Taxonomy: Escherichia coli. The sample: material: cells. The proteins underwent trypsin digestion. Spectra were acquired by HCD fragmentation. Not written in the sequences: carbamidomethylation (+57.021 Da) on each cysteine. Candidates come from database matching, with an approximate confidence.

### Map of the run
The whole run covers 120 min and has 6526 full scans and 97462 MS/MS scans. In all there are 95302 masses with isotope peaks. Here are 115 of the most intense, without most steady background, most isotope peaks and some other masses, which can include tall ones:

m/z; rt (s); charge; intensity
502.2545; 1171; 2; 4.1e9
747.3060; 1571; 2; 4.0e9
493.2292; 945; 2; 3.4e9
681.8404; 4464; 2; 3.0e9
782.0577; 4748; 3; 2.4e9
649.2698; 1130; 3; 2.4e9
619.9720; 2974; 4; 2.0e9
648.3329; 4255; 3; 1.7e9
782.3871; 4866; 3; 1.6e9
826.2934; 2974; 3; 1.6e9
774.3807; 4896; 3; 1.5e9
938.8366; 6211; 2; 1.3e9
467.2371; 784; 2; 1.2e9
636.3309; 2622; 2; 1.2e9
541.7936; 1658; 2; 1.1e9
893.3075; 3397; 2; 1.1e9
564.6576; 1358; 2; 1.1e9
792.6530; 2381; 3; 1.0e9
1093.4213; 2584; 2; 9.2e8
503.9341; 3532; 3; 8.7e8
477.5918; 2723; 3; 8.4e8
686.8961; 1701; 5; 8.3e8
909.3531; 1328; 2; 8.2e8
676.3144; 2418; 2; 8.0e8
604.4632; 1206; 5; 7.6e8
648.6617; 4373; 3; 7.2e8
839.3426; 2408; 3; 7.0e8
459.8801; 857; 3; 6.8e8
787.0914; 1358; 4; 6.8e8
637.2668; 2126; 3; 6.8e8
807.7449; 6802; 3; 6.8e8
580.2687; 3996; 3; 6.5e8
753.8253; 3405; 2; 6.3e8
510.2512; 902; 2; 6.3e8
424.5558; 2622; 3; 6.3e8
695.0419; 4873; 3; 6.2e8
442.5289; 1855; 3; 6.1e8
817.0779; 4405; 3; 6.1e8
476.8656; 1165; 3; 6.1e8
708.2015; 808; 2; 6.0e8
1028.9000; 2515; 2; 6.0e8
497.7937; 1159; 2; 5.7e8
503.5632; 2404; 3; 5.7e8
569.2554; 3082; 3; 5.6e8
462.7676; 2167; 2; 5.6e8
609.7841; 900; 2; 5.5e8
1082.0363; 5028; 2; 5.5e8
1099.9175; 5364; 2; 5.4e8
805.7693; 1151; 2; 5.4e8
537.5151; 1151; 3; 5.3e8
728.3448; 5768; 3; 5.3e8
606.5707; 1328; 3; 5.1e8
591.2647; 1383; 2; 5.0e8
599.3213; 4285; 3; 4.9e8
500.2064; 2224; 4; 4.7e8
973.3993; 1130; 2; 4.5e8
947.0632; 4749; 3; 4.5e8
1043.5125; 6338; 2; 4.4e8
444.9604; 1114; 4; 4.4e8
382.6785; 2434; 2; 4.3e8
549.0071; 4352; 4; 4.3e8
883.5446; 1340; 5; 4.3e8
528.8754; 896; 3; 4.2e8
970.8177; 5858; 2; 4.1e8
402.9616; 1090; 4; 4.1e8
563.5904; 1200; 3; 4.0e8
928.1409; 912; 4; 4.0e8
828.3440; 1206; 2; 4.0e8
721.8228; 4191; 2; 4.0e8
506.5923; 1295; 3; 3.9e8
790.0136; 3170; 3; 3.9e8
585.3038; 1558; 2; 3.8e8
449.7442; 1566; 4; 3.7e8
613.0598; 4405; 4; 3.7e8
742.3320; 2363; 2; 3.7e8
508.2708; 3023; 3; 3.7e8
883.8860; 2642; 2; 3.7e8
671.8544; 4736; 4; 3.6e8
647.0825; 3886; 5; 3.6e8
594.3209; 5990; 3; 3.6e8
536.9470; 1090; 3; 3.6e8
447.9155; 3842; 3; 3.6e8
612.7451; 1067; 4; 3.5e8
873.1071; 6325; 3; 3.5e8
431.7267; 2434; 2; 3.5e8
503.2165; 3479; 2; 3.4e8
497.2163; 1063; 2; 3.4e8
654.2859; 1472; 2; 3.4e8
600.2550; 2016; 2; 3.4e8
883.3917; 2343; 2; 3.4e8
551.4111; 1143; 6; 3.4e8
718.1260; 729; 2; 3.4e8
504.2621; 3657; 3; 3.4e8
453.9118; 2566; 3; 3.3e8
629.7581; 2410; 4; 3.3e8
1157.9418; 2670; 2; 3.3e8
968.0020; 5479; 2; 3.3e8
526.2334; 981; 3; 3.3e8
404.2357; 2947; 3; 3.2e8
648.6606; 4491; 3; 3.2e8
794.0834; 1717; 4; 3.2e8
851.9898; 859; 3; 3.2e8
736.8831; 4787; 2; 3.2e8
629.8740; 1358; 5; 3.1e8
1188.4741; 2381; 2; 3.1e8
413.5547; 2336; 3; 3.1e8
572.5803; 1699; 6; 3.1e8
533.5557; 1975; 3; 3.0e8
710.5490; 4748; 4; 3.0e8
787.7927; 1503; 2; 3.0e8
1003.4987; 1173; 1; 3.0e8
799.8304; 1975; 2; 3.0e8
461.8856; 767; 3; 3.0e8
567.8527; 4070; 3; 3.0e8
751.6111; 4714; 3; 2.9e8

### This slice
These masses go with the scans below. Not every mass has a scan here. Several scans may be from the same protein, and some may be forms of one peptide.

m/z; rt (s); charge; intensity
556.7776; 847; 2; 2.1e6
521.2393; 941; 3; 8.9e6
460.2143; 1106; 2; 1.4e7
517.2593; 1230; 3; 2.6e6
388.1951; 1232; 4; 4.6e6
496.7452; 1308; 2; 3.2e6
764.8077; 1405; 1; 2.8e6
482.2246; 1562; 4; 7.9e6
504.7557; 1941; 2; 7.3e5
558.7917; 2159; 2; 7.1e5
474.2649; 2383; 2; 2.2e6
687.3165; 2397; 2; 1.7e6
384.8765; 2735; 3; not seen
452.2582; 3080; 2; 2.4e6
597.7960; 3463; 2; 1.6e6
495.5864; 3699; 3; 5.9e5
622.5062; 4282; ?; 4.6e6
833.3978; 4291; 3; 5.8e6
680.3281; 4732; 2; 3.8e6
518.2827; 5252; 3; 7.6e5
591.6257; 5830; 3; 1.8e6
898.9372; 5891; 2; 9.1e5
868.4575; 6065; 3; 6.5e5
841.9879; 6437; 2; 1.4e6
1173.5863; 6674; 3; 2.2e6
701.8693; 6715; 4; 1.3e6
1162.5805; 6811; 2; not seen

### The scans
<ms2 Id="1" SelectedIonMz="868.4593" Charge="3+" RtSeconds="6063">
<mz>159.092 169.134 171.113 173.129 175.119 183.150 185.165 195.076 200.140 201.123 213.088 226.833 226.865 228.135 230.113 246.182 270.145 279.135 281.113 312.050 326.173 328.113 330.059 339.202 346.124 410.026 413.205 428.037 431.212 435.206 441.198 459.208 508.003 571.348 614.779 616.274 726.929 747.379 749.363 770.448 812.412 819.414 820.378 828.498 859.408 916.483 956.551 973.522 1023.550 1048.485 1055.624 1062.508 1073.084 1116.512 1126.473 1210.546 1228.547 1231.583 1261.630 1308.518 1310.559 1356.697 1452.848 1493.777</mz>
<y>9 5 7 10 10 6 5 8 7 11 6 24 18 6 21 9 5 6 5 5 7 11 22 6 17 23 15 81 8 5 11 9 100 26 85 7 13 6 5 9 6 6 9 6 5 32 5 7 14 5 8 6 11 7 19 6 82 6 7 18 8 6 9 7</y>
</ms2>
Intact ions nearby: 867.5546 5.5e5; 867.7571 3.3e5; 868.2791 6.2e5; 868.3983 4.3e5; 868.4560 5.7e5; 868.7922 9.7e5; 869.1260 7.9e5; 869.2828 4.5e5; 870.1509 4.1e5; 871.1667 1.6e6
Fragment ions: 246.182 [y2], 571.348 [y5], 770.448 [y7], 1356.697 [y13], 1493.777 [y14], 747.379 [y14(2+)], 916.483 [y17(2+)], 1023.550 [y19(2+)], 1073.084 [y20(2+)], 346.124 [b3], 459.208 [b4], 213.088 [b2-18], 328.113 [b3-18], 441.198 [b4-18], 431.212 [a4]
Putative peptide: ETDIVTLPIQHDSAAELAQPLDVK [90%]

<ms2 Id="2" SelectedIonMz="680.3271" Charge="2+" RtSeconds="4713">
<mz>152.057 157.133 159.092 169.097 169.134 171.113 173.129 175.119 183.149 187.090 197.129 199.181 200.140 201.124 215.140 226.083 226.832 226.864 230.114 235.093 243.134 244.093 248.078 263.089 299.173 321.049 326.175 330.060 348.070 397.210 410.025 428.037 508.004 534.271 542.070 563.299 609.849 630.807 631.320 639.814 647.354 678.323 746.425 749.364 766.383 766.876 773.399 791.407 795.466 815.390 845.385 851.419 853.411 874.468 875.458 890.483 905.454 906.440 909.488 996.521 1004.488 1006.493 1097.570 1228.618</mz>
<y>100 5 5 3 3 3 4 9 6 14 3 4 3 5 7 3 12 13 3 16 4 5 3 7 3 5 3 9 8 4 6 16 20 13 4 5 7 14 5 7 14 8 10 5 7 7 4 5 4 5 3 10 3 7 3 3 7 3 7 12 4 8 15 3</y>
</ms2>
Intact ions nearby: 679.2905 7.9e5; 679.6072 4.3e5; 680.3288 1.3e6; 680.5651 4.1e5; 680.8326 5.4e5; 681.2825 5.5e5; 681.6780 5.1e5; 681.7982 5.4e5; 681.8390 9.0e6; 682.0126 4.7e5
Fragment ions: 534.271 [y5], 647.354 [y6], 746.425 [y7], 909.488 [y8], 996.521 [y9], 1097.570 [y10], 1228.618 [y11], 263.089 [b2], 235.093 [a2]
Putative peptide: MMTSYVIGQAMK [99%]

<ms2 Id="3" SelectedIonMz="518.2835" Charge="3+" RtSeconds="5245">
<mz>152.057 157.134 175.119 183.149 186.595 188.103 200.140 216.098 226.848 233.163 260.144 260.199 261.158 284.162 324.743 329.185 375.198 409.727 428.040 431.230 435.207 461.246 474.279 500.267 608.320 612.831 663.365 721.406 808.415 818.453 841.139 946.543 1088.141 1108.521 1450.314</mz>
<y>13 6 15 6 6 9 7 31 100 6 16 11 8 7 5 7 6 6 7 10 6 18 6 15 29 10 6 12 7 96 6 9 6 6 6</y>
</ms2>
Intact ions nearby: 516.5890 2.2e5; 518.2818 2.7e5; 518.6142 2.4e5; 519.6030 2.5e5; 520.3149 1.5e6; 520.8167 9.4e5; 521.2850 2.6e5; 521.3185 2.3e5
Fragment ions: 175.119 [y1], 461.246 [y4], 608.320 [y5], 721.406 [y6], 818.453 [y7], 409.727 [y7(2+)], 946.543 [y8], 612.831 [y10(2+)], 216.098 [b2], 329.185 [b3], 188.103 [a2], 233.163 [int LF-28], 260.144 [int MK], 261.158 [int LF]
Putative peptide: TNLFMKPIFSQAR [99%]

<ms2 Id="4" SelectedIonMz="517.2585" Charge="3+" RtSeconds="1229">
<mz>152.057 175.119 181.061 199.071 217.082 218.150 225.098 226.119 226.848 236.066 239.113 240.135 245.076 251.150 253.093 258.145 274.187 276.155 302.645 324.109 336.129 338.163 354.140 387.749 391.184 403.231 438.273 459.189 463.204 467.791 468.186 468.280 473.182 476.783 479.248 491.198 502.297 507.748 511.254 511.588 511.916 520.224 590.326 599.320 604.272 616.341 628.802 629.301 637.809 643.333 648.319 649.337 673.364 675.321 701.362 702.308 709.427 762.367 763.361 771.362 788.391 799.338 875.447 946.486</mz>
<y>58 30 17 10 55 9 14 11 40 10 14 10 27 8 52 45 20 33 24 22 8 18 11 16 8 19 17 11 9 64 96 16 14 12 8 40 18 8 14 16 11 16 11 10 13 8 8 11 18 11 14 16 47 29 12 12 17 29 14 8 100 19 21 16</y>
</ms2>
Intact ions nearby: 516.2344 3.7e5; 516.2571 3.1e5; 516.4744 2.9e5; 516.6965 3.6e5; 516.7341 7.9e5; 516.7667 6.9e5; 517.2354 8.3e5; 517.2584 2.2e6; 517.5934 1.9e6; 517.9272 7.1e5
Fragment ions: 276.155 [y2], 391.184 [y3], 520.224 [y4], 648.319 [y5], 762.367 [y6], 875.447 [y7], 946.486 [y8], 649.337 [y11(2+)], 253.093 [b2], 354.140 [b3], 491.198 [b4], 302.645 [b5(2+)], 675.321 [b6], 338.163 [b6(2+)], 637.809 [b11(2+)], 258.145 [y2-18], 336.129 [b3-18], 628.802 [b11-18(2+)], 629.301 [b11-17(2+)], 225.098 [a2], 463.204 [a4], 511.254 [p-18(3+)], 511.588 [p-17(3+)], 217.082 [int ED-28], 239.113 [int HT], 245.076 [int ED], 251.150 [int HL]
Putative peptide: DHTHLALNKEDEK [99%]

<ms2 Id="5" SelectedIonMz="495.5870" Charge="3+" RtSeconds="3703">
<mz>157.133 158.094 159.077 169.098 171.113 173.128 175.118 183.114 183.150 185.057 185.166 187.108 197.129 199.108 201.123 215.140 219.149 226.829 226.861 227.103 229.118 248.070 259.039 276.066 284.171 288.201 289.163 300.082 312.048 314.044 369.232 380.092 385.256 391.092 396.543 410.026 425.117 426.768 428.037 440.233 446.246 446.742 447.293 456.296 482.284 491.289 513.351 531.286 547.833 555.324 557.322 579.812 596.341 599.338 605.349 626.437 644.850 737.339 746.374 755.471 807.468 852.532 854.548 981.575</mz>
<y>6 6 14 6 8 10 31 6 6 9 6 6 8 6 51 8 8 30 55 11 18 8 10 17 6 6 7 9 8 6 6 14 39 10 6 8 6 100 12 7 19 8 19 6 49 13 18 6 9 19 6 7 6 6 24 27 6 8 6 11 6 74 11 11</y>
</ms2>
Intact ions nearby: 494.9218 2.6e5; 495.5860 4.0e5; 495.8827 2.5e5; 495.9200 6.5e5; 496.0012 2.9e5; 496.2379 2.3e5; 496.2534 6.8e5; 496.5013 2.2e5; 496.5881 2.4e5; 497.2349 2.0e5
Fragment ions: 175.118 [y1], 288.201 [y2], 385.256 [y3], 513.351 [y4], 626.437 [y5], 755.471 [y6], 852.532 [y7], 426.768 [y7(2+)], 981.575 [y8], 491.289 [y8(2+)], 547.833 [y9(2+)], 605.349 [y10(2+)], 276.066 [b2], 391.092 [b3], 158.094 [y1-17], 369.232 [y6-18(2+)], 482.284 [y8-18(2+)], 596.341 [y10-18(2+)], 248.070 [a2], 199.108 [int EP-28], 201.123 [int DI-28], 227.103 [int EP], 229.118 [int DI]
Putative peptide: DCDIEPELKPIR [99%]

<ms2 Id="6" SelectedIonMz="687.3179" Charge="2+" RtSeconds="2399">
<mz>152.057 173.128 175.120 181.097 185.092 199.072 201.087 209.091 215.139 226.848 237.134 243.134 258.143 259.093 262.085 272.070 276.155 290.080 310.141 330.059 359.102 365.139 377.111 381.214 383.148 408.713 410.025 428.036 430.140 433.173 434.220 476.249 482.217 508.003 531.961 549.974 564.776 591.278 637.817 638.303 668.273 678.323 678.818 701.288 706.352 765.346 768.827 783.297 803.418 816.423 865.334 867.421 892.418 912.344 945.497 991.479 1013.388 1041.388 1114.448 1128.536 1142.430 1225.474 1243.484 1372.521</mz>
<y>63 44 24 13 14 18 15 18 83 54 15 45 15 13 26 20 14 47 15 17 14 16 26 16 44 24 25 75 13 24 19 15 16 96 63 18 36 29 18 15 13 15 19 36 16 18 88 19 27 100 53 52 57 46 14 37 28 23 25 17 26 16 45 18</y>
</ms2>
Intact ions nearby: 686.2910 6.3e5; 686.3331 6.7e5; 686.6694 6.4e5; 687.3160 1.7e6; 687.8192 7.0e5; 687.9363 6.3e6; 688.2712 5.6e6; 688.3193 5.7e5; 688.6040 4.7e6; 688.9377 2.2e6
Fragment ions: 892.418 [y8], 991.479 [y9], 1128.536 [y10], 564.776 [y10(2+)], 383.148 [b3], 482.217 [b4], 258.143 [y2-17], 365.139 [b3-18]
Putative peptide: NMHVWSDATGQK [65%]; alternatively something else [35%]

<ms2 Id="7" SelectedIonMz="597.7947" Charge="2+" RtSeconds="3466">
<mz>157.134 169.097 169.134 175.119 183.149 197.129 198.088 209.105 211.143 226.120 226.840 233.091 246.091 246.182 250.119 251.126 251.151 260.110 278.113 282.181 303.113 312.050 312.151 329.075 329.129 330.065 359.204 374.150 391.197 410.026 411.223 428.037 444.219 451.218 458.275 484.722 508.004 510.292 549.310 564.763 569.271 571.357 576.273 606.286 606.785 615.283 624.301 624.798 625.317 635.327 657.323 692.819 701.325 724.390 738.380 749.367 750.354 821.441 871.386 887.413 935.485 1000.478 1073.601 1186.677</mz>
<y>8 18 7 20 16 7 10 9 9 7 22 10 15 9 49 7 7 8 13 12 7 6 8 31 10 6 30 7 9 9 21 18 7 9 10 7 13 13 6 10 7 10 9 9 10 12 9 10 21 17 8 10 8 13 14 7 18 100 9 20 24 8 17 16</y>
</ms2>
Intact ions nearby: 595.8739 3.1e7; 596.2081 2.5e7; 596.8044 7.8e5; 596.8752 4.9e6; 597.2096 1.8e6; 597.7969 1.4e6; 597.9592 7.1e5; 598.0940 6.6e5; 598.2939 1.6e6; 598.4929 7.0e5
Fragment ions: 246.182 [y2], 510.292 [y4], 625.317 [y5], 724.390 [y6], 821.441 [y7], 411.223 [y7(2+)], 935.485 [y8], 260.110 [b3], 374.150 [b4], 303.113 [int GMN]
Putative peptide: AGMNPVDYTVK [99%]

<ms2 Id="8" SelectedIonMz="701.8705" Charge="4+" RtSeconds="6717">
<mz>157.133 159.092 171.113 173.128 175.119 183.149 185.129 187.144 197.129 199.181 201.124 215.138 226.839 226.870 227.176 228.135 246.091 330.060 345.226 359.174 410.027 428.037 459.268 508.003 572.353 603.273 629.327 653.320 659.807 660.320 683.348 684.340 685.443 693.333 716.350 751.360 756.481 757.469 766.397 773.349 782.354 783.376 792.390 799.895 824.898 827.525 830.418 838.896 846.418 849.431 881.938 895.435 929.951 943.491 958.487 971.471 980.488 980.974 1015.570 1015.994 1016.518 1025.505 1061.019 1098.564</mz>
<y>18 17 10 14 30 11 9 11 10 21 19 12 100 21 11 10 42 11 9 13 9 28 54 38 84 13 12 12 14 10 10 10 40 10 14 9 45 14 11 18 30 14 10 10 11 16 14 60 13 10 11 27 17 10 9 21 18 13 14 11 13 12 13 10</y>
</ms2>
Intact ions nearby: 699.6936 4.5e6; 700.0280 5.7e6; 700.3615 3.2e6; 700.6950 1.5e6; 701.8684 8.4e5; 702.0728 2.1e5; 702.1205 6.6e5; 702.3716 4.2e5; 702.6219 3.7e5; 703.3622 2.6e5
Fragment ions: 175.119 [y1], 345.226 [y3], 459.268 [y4], 572.353 [y5], 685.443 [y6], 756.481 [y7], 246.091 [b2], 359.174 [b3], 782.354 [b14(2+)], 838.896 [b15(2+)], 895.435 [b16(2+)], 773.349 [b14-18(2+)], 929.951 [b17-18(2+)], 980.488 [b18-18(2+)], 980.974 [b18-17(2+)], 1015.994 [b19-18(2+)], 157.133 [int AI-28], 171.113 [int GL], 173.128 [int IS-28], 185.129 [int AI], 197.129 [int PV], 199.181 [int II-28], 201.124 [int IS], 227.176 [int II], 228.135 [int NI]
Putative peptide: MNIPVFHDDQHGTAIISTAAILNGLR [90%]

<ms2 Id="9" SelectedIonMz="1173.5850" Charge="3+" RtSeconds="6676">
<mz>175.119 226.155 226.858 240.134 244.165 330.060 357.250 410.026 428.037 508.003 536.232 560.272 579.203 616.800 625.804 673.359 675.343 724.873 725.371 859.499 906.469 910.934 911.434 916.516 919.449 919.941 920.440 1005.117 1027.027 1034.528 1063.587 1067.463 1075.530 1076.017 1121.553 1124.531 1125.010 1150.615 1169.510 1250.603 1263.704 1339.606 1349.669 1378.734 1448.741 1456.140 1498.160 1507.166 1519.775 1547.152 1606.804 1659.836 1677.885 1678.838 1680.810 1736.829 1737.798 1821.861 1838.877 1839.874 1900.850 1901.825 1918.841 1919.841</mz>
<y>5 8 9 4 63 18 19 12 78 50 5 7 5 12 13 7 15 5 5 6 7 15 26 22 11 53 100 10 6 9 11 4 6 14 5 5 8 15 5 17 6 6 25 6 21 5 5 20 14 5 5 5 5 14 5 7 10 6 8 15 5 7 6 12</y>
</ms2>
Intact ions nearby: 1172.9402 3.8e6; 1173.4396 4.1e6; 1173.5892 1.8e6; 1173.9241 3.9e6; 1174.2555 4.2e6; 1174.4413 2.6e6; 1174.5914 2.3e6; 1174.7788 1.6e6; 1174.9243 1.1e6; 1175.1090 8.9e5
Fragment ions: 244.165 [y2], 357.250 [y3], 859.499 [y7], 916.516 [y8], 1063.587 [y9], 1150.615 [y10], 1263.704 [y11], 1378.734 [y12], 1678.838 [y15], 906.469 [b9], 1034.528 [b10], 1121.553 [b11], 1250.603 [b12], 625.804 [b12(2+)], 1349.669 [b13], 675.343 [b13(2+)], 1448.741 [b14], 724.873 [b14(2+)], 1519.775 [b15], 1606.804 [b16], 226.155 [y2-18], 616.800 [b12-18(2+)], 1659.836 [b17-18], 725.371 [b14(2+) M+1]
Putative peptide: AIAELAHAEQSEVVASAYGDQDLSFGPEYIIPK [99%]

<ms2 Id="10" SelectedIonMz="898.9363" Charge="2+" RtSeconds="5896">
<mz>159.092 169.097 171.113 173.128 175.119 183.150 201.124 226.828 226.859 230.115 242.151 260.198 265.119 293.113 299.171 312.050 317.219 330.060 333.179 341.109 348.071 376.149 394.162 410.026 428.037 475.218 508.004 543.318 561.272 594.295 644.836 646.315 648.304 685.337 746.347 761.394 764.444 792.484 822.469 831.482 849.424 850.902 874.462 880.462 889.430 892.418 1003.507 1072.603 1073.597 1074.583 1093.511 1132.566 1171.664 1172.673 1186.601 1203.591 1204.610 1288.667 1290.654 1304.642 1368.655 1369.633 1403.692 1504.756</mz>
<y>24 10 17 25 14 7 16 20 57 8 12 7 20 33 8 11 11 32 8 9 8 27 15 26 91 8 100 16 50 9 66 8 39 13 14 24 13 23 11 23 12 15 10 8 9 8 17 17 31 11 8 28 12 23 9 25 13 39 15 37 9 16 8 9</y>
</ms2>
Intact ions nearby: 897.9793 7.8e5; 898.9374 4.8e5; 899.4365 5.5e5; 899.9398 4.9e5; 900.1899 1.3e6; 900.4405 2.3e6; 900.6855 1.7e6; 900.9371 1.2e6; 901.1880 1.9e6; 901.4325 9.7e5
Fragment ions: 333.179 [y3], 561.272 [y5], 648.304 [y6], 761.394 [y7], 874.462 [y8], 1003.507 [y9], 1132.566 [y10], 1203.591 [y11], 1304.642 [y12], 1403.692 [y13], 1504.756 [y14], 293.113 [b2], 394.162 [b3], 376.149 [b3-18], 475.218 [b4-18], 265.119 [a2]
Putative peptide: YETVTAEELLSPMADK [99%]

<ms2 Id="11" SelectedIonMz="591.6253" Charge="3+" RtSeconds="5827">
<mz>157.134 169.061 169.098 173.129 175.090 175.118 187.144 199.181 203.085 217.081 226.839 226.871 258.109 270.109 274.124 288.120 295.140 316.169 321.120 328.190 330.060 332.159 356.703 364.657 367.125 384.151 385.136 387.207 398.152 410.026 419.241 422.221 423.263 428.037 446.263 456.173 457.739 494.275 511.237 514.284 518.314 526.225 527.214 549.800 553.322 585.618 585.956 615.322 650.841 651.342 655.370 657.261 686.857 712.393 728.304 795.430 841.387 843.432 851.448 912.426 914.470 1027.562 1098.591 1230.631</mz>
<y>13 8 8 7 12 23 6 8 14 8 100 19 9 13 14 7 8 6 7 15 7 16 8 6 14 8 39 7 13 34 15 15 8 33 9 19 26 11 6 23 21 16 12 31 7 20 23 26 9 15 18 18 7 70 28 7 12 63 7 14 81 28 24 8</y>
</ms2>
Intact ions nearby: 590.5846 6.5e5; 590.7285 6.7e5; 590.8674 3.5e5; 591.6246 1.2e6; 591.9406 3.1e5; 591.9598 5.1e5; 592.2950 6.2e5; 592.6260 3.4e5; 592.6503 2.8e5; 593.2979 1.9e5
Fragment ions: 175.118 [y1], 419.241 [y3], 518.314 [y4], 655.370 [y5], 328.190 [y5(2+)], 712.393 [y6], 356.703 [y6(2+)], 843.432 [y7], 422.221 [y7(2+)], 914.470 [y8], 457.739 [y8(2+)], 1027.562 [y9], 514.284 [y9(2+)], 1098.591 [y10], 549.800 [y10(2+)], 615.322 [y11(2+)], 650.841 [y12(2+)], 169.061 [b2-17], 270.109 [b3-17], 384.151 [b4-18], 385.136 [b4-17], 456.173 [b5-17], 526.225 [b6-18], 527.214 [b6-17], 657.261 [b7-18], 728.304 [b8-18], 841.387 [b9-18], 912.426 [b10-18], 585.618 [p-18(3+)], 585.956 [p-17(3+)], 175.090 [int AM-28], 203.085 [int AM], 217.081 [int TD], 258.109 [int DAA], 274.124 [int AAM], 288.120 [int TDA], 316.169 [int MAL], 387.207 [int AMAL]
Putative peptide: QGTDAAMALAMGHVMLR [99%]

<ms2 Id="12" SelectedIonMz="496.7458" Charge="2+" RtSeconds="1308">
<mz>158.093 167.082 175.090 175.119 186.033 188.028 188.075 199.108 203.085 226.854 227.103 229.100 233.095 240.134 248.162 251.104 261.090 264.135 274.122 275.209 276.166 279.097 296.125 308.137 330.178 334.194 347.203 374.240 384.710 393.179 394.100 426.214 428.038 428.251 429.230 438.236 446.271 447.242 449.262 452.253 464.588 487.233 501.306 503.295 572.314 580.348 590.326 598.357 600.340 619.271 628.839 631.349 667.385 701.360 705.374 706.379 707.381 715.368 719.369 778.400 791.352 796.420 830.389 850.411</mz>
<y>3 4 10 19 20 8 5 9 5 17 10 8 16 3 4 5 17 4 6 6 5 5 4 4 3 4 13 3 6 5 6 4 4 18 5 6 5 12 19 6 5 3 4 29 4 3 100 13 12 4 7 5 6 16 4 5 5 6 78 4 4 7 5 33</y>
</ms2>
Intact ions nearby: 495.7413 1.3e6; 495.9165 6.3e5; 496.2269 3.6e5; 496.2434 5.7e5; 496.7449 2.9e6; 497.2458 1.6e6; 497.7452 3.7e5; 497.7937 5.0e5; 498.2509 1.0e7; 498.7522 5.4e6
Fragment ions: 175.119 [y1], 276.166 [y2], 347.203 [y3], 446.271 [y4], 503.295 [y5], 590.326 [y6], 719.369 [y7], 850.411 [y8], 274.122 [b3], 158.093 [y1-17], 330.178 [y3-17], 572.314 [y6-18], 701.360 [y7-18], 175.090 [int AM-28], 203.085 [int AM], 233.095 [int ME-28], 261.090 [int ME]
Putative peptide: AAMESGVATR [99%]

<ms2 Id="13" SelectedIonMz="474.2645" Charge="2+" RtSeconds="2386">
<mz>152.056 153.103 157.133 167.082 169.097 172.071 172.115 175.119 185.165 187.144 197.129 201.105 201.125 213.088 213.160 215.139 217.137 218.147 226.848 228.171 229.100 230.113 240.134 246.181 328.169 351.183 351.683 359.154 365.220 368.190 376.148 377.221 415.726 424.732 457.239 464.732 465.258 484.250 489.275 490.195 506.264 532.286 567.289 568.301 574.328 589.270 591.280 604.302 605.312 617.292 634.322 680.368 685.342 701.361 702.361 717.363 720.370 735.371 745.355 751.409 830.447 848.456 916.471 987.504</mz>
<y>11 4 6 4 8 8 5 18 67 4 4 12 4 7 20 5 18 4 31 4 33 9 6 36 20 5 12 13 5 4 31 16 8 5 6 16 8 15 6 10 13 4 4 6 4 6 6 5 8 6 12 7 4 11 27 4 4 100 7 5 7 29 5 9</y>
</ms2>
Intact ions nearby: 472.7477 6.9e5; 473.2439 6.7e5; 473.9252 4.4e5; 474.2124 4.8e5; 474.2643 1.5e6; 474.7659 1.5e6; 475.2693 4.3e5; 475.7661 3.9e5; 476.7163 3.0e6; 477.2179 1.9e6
Fragment ions: 246.181 [y2], 377.221 [y3], 506.264 [y4], 634.322 [y5], 735.371 [y6], 368.190 [y6(2+)], 848.456 [y7], 424.732 [y7(2+)], 213.160 [b2], 228.171 [y2-18], 617.292 [y5-17], 717.363 [y6-18], 830.447 [y7-18], 415.726 [y7-18(2+)], 185.165 [a2], 465.258 [p-18(2+)], 187.144 [int LT-28], 197.129 [int LT-18], 215.139 [int LT], 230.113 [int TQ], 359.154 [int TQE], 490.195 [int TQEM]
Putative peptide: VLTQEMVK [99%]

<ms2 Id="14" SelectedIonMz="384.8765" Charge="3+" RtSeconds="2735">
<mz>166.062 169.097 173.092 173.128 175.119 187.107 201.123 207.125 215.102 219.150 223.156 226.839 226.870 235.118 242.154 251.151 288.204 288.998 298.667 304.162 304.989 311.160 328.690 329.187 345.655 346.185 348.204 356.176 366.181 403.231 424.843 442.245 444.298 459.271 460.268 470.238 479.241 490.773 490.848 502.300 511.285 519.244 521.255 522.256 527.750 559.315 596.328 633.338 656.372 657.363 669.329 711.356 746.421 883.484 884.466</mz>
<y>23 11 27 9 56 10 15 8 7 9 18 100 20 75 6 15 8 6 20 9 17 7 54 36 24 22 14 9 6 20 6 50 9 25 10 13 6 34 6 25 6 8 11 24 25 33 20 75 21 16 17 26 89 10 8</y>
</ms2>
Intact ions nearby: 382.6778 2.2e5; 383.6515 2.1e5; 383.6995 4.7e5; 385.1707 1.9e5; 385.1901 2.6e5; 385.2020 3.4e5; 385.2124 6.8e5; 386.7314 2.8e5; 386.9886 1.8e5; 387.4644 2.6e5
Fragment ions: 175.119 [y1], 304.162 [y2], 403.231 [y3], 502.300 [y4], 633.338 [y5], 746.421 [y6], 883.484 [y7], 442.245 [y7(2+)], 490.773 [y8(2+)], 173.092 [b2], 242.154 [a3], 348.204 [int PHI], 479.241 [int PHIM]
Putative peptide: TAPHIMVVER [99%]

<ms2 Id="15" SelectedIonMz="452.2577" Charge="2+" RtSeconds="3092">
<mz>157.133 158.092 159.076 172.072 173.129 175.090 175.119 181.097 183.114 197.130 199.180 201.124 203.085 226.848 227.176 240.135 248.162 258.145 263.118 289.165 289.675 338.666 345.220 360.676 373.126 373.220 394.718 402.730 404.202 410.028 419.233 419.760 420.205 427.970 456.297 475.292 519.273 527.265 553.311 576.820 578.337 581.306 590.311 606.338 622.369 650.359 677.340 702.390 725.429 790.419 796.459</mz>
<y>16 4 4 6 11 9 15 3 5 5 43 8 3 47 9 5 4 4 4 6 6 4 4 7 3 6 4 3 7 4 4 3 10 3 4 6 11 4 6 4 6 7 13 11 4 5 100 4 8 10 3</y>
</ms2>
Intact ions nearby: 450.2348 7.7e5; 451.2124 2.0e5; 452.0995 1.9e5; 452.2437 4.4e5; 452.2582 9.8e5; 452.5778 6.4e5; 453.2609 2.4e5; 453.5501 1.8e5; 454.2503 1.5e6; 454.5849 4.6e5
Fragment ions: 175.119 [y1], 289.165 [y3], 420.205 [y4], 519.273 [y5], 590.311 [y6], 677.340 [y7], 790.419 [y8], 227.176 [b2], 158.092 [y1-17], 199.180 [a2], 159.076 [int SA], 173.129 [int IS-28], 183.114 [int IS-18], 201.124 [int IS], 240.135 [int SAV-18], 258.145 [int SAV]
Putative peptide: LISAVMGGR [99%]

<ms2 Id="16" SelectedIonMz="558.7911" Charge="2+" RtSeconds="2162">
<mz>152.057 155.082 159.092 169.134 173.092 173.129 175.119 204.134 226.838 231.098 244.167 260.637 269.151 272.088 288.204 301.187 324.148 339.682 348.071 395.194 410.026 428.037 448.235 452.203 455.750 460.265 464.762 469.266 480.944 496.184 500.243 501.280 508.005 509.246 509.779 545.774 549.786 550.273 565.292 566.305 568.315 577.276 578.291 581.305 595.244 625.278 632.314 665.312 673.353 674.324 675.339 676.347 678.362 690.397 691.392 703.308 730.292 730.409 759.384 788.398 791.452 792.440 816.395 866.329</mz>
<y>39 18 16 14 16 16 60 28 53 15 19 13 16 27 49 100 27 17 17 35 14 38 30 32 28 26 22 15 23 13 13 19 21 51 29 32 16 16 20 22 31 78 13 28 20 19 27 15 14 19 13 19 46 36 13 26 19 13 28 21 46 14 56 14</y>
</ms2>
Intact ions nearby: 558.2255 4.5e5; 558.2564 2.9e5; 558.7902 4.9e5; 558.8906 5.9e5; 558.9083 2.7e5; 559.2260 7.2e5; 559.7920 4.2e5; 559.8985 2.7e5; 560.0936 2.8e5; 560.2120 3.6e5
Fragment ions: 204.134 [y2], 301.187 [y3], 703.308 [b6], 816.395 [b7], 788.398 [a7], 549.786 [p-18(2+)], 550.273 [p-17(2+)]
Putative peptide: KGECDLIPGK [90%]

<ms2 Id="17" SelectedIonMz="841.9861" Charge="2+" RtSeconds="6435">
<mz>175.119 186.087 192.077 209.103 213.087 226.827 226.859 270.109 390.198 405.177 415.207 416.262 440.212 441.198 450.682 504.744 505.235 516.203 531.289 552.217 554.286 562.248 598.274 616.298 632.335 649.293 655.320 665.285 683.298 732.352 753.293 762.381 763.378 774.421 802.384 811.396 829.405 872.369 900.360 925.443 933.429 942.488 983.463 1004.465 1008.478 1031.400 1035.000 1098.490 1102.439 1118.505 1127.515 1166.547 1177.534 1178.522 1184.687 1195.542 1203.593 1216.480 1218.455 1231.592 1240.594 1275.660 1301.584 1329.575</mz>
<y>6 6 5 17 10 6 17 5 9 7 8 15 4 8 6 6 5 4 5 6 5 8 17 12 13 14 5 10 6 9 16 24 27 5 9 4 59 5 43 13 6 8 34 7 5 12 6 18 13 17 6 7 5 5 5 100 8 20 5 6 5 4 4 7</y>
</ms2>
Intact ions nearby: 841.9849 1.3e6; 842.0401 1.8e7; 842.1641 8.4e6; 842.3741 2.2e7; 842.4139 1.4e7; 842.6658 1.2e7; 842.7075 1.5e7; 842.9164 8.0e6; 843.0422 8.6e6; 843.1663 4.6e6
Fragment ions: 175.119 [y1], 774.421 [y7], 1184.687 [y11]
Putative peptide: ALISNPTVIGAIMVQR [60%]; alternatively something else [40%]
Probable second peptide in the scan: AHPDVELYTASIDQGLNEHGYIIPGLGDAGDK/4 at m/z 842.16, with 209.103 [b2], 390.198 [y4], 562.248 [y6], 649.293 [b6], 732.352 [y8], 762.381 [b7], 829.405 [y9], 925.443 [b8], 942.488 [y10], 1275.660 [y13]

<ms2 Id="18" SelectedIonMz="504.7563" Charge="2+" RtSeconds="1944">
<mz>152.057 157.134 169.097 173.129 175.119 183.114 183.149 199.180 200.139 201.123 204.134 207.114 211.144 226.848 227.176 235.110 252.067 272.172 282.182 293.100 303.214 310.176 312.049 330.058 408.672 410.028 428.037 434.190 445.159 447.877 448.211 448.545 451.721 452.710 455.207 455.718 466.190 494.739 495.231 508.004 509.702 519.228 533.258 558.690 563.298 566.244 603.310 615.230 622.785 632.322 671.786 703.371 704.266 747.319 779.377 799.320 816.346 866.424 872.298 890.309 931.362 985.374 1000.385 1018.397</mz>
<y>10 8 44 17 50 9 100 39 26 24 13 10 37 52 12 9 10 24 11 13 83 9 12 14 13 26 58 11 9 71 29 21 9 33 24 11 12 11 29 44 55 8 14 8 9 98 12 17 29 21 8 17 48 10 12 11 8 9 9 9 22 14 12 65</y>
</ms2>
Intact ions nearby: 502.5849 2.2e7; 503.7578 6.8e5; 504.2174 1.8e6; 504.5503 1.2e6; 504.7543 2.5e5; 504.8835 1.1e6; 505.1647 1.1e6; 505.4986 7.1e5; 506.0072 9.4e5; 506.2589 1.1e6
Fragment ions: 204.134 [y2], 434.190 [y4], 533.258 [y5], 632.322 [y6], 703.371 [y7], 866.424 [y8]
Putative peptide: AAYAVVDDGK [90%]

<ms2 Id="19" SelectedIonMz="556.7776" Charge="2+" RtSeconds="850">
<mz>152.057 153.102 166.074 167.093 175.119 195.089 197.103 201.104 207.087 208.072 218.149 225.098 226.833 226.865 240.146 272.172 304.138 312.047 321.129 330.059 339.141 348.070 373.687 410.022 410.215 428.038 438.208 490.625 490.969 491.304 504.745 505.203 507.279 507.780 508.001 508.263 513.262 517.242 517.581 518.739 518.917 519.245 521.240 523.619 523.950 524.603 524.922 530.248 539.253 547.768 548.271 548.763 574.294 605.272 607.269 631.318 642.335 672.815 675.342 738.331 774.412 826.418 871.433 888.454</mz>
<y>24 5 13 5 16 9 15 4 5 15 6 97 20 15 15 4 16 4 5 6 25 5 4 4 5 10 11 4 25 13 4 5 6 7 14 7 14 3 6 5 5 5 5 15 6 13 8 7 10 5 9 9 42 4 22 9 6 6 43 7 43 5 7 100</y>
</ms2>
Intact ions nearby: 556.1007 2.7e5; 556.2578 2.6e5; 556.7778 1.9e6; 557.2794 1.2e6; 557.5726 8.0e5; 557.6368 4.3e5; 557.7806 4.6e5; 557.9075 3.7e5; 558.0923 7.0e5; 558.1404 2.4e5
Fragment ions: 175.119 [y1], 574.294 [y5], 675.342 [y6], 774.412 [y7], 888.454 [y8], 513.262 [y9(2+)], 225.098 [b2], 339.141 [b3], 438.208 [b4], 539.253 [b5], 871.433 [y8-17], 504.745 [y9-17(2+)], 207.087 [b2-18], 321.129 [b3-18], 197.103 [a2], 410.215 [a4], 547.768 [p-18(2+)]
Putative peptide: SHNVTPNTSR [99%]

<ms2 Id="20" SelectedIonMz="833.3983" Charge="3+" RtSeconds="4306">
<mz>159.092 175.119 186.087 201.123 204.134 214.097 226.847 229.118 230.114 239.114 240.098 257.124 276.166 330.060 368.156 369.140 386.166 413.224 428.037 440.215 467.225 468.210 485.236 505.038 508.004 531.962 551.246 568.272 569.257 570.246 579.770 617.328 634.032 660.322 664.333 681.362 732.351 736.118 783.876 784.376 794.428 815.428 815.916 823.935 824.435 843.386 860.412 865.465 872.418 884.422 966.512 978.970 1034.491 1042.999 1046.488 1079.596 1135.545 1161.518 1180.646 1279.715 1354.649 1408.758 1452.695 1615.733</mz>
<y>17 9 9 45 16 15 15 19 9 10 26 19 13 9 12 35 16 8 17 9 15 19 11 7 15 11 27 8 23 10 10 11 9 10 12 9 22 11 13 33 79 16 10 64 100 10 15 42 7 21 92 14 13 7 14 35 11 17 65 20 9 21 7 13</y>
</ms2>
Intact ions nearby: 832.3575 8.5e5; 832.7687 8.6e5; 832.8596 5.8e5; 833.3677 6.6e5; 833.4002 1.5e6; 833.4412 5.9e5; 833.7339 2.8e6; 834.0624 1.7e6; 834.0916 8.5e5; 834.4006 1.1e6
Fragment ions: 204.134 [y2], 617.328 [y6], 732.351 [y7], 860.412 [y8], 1046.488 [y9], 1161.518 [y10], 1615.733 [y14], 872.418 [y15(2+)], 978.970 [y18(2+)], 1042.999 [y19(2+)], 1135.545 [y21(2+)], 229.118 [b2], 1452.695 [b14], 843.386 [y8-17], 1034.491 [y19-17(2+)], 865.465 [b9-18], 201.123 [a2], 159.092 [imm W]
Putative peptide: DLGQQGGVKPEEVDWQDNGLEGK [99%]

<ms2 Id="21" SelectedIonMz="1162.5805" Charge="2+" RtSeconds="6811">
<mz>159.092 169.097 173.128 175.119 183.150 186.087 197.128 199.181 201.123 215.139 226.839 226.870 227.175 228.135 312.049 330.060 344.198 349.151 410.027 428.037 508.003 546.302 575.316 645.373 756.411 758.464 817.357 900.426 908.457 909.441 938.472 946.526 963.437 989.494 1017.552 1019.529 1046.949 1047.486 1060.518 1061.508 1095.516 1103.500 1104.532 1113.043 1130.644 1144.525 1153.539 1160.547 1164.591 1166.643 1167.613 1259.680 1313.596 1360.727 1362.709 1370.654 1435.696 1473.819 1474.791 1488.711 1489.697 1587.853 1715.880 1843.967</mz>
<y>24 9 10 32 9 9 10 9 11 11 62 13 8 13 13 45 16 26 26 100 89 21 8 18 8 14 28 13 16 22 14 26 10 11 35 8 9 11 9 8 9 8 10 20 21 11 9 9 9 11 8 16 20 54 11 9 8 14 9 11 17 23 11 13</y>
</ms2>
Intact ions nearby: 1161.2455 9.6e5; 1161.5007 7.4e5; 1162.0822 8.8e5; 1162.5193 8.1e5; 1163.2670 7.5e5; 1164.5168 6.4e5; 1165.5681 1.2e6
Fragment ions: 175.119 [y1], 546.302 [y5], 645.373 [y6], 758.464 [y7], 946.526 [y9], 1017.552 [y10], 1130.644 [y11], 1259.680 [y12], 1360.727 [y13], 1473.819 [y14], 1587.853 [y15], 1843.967 [y18], 186.087 [b2], 349.151 [b3], 963.437 [b9], 1060.518 [y20-18(2+)], 344.198 [int MIV]
Putative peptide: NAYMGAQNITEIAGMIVTGNVR picked at isotope +1 [99%]

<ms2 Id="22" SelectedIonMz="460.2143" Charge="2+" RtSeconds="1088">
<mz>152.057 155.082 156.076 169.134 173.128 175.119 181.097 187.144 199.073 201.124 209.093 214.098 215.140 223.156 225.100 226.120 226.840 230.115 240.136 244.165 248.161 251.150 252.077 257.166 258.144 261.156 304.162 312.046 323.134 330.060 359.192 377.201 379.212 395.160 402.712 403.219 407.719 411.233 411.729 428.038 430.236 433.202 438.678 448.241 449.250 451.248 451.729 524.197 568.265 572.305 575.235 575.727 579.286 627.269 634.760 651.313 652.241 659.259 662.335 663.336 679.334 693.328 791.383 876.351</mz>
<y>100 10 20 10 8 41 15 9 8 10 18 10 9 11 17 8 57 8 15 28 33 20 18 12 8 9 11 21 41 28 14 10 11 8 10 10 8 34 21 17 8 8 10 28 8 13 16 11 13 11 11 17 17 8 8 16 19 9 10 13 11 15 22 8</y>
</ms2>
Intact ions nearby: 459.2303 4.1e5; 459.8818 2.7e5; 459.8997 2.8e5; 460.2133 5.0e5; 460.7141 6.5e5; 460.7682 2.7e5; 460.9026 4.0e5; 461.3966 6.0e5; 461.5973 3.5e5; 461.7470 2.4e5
Fragment ions: 248.161 [y2], 377.201 [y3], 448.241 [y4], 579.286 [y5], 693.328 [y6], 359.192 [y3-18], 430.236 [y4-18], 209.093 [b2-18], 323.134 [b3-18]
Putative peptide: EPNMAETK [99%]

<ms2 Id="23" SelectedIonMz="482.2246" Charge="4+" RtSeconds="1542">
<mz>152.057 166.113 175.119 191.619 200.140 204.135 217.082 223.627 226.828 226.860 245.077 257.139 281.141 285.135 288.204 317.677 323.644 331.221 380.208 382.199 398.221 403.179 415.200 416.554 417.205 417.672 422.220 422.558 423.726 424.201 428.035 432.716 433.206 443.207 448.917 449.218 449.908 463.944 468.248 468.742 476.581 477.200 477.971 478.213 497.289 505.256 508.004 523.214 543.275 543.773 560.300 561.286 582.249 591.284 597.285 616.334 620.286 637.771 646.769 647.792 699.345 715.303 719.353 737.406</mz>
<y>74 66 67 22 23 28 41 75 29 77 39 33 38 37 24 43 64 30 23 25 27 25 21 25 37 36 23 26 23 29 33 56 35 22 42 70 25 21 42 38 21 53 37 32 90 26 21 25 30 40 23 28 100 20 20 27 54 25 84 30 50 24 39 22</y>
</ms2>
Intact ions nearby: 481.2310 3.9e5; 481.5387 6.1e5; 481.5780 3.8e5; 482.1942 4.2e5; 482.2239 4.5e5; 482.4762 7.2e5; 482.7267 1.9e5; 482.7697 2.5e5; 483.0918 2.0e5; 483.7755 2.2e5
Fragment ions: 175.119 [y1], 331.221 [y2], 166.113 [y2(2+)], 223.627 [y3(2+)], 281.141 [y4(2+)], 403.179 [y6(2+)], 582.249 [y9(2+)], 646.769 [y10(2+)], 715.303 [y11(2+)], 477.200 [y11(3+)], 285.135 [b2], 398.221 [b3], 497.289 [b4], 317.677 [b5(2+)], 382.199 [b6(2+)], 432.716 [b7(2+)], 523.214 [y8-17(2+)], 637.771 [y10-18(2+)], 380.208 [b3-18], 616.334 [b5-18], 257.139 [a2], 477.971 [p-17(4+)], 217.082 [int ED-28], 245.077 [int ED]
Putative peptide: HFLVHETQEEDDDRR [99%]

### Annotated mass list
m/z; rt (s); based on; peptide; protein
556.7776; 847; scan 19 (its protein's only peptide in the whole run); SHNVTPNTSR; plaP (rests on one peptide)
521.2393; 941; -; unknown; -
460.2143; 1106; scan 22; EPNMAETK; maeB
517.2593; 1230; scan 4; DHTHLALNKEDEK; narG
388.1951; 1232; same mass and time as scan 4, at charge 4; DHTHLALNKEDEK; narG
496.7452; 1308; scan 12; AAMESGVATR; maeB
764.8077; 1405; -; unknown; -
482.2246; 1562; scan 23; HFLVHETQEEDDDRR; nanY
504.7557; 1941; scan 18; AAYAVVDDGK; maeB
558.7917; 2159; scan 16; KGECDLIPGK; narG (or a close relative)
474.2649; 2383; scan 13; VLTQEMVK; maeB
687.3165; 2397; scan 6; NMHVWSDATGQK (uncertain); dcrB, if the peptide is right
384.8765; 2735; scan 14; TAPHIMVVER; narG
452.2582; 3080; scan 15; LISAVMGGR; dacA
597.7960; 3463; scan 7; AGMNPVDYTVK; narG
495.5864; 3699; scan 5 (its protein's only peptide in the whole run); DCDIEPELKPIR; pepT (rests on one peptide)
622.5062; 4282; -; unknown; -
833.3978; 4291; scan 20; DLGQQGGVKPEEVDWQDNGLEGK; narG
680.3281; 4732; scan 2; MMTSYVIGQAMK; dacA
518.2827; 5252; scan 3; TNLFMKPIFSQAR; maeB
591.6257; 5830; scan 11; QGTDAAMALAMGHVMLR; narG
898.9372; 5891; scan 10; YETVTAEELLSPMADK; narG
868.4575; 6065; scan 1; ETDIVTLPIQHDSAAELAQPLDVK; narG
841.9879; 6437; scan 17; ALISNPTVIGAIMVQR (uncertain); maeB, if the peptide is right
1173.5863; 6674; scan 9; AIAELAHAEQSEVVASAYGDQDLSFGPEYIIPK; maeB
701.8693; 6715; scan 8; MNIPVFHDDQHGTAIISTAAILNGLR; maeB
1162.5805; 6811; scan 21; NAYMGAQNITEIAGMIVTGNVR picked at isotope +1; -

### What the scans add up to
- Scans 1, 4, 7, 10, 11, 14, 16 and 20: 8 peptides of Respiratory nitrate reductase 1 alpha chain (narG, P09152). These scans cover residues 300-316, 621-636, 676-686, 743-765, 845-868, 872-891 and 982-994 of its 1247 residues. 1 of the peptides could also come from a close relative.
- Scans 2 and 15: 2 peptides of D-alanyl-D-alanine carboxypeptidase DacA (dacA, P0AEB4). These scans cover residues 77-88 and 264-272 of its 403 residues.
- Scans 3, 8, 9, 12, 13, 18 and 22: 7 peptides of NADP-dependent malic enzyme (maeB, P76558). These scans cover residues 154-179, 230-247, 268-275, 350-382, 399-408 and 427-439 of its 759 residues. Scan 17 may belong here too.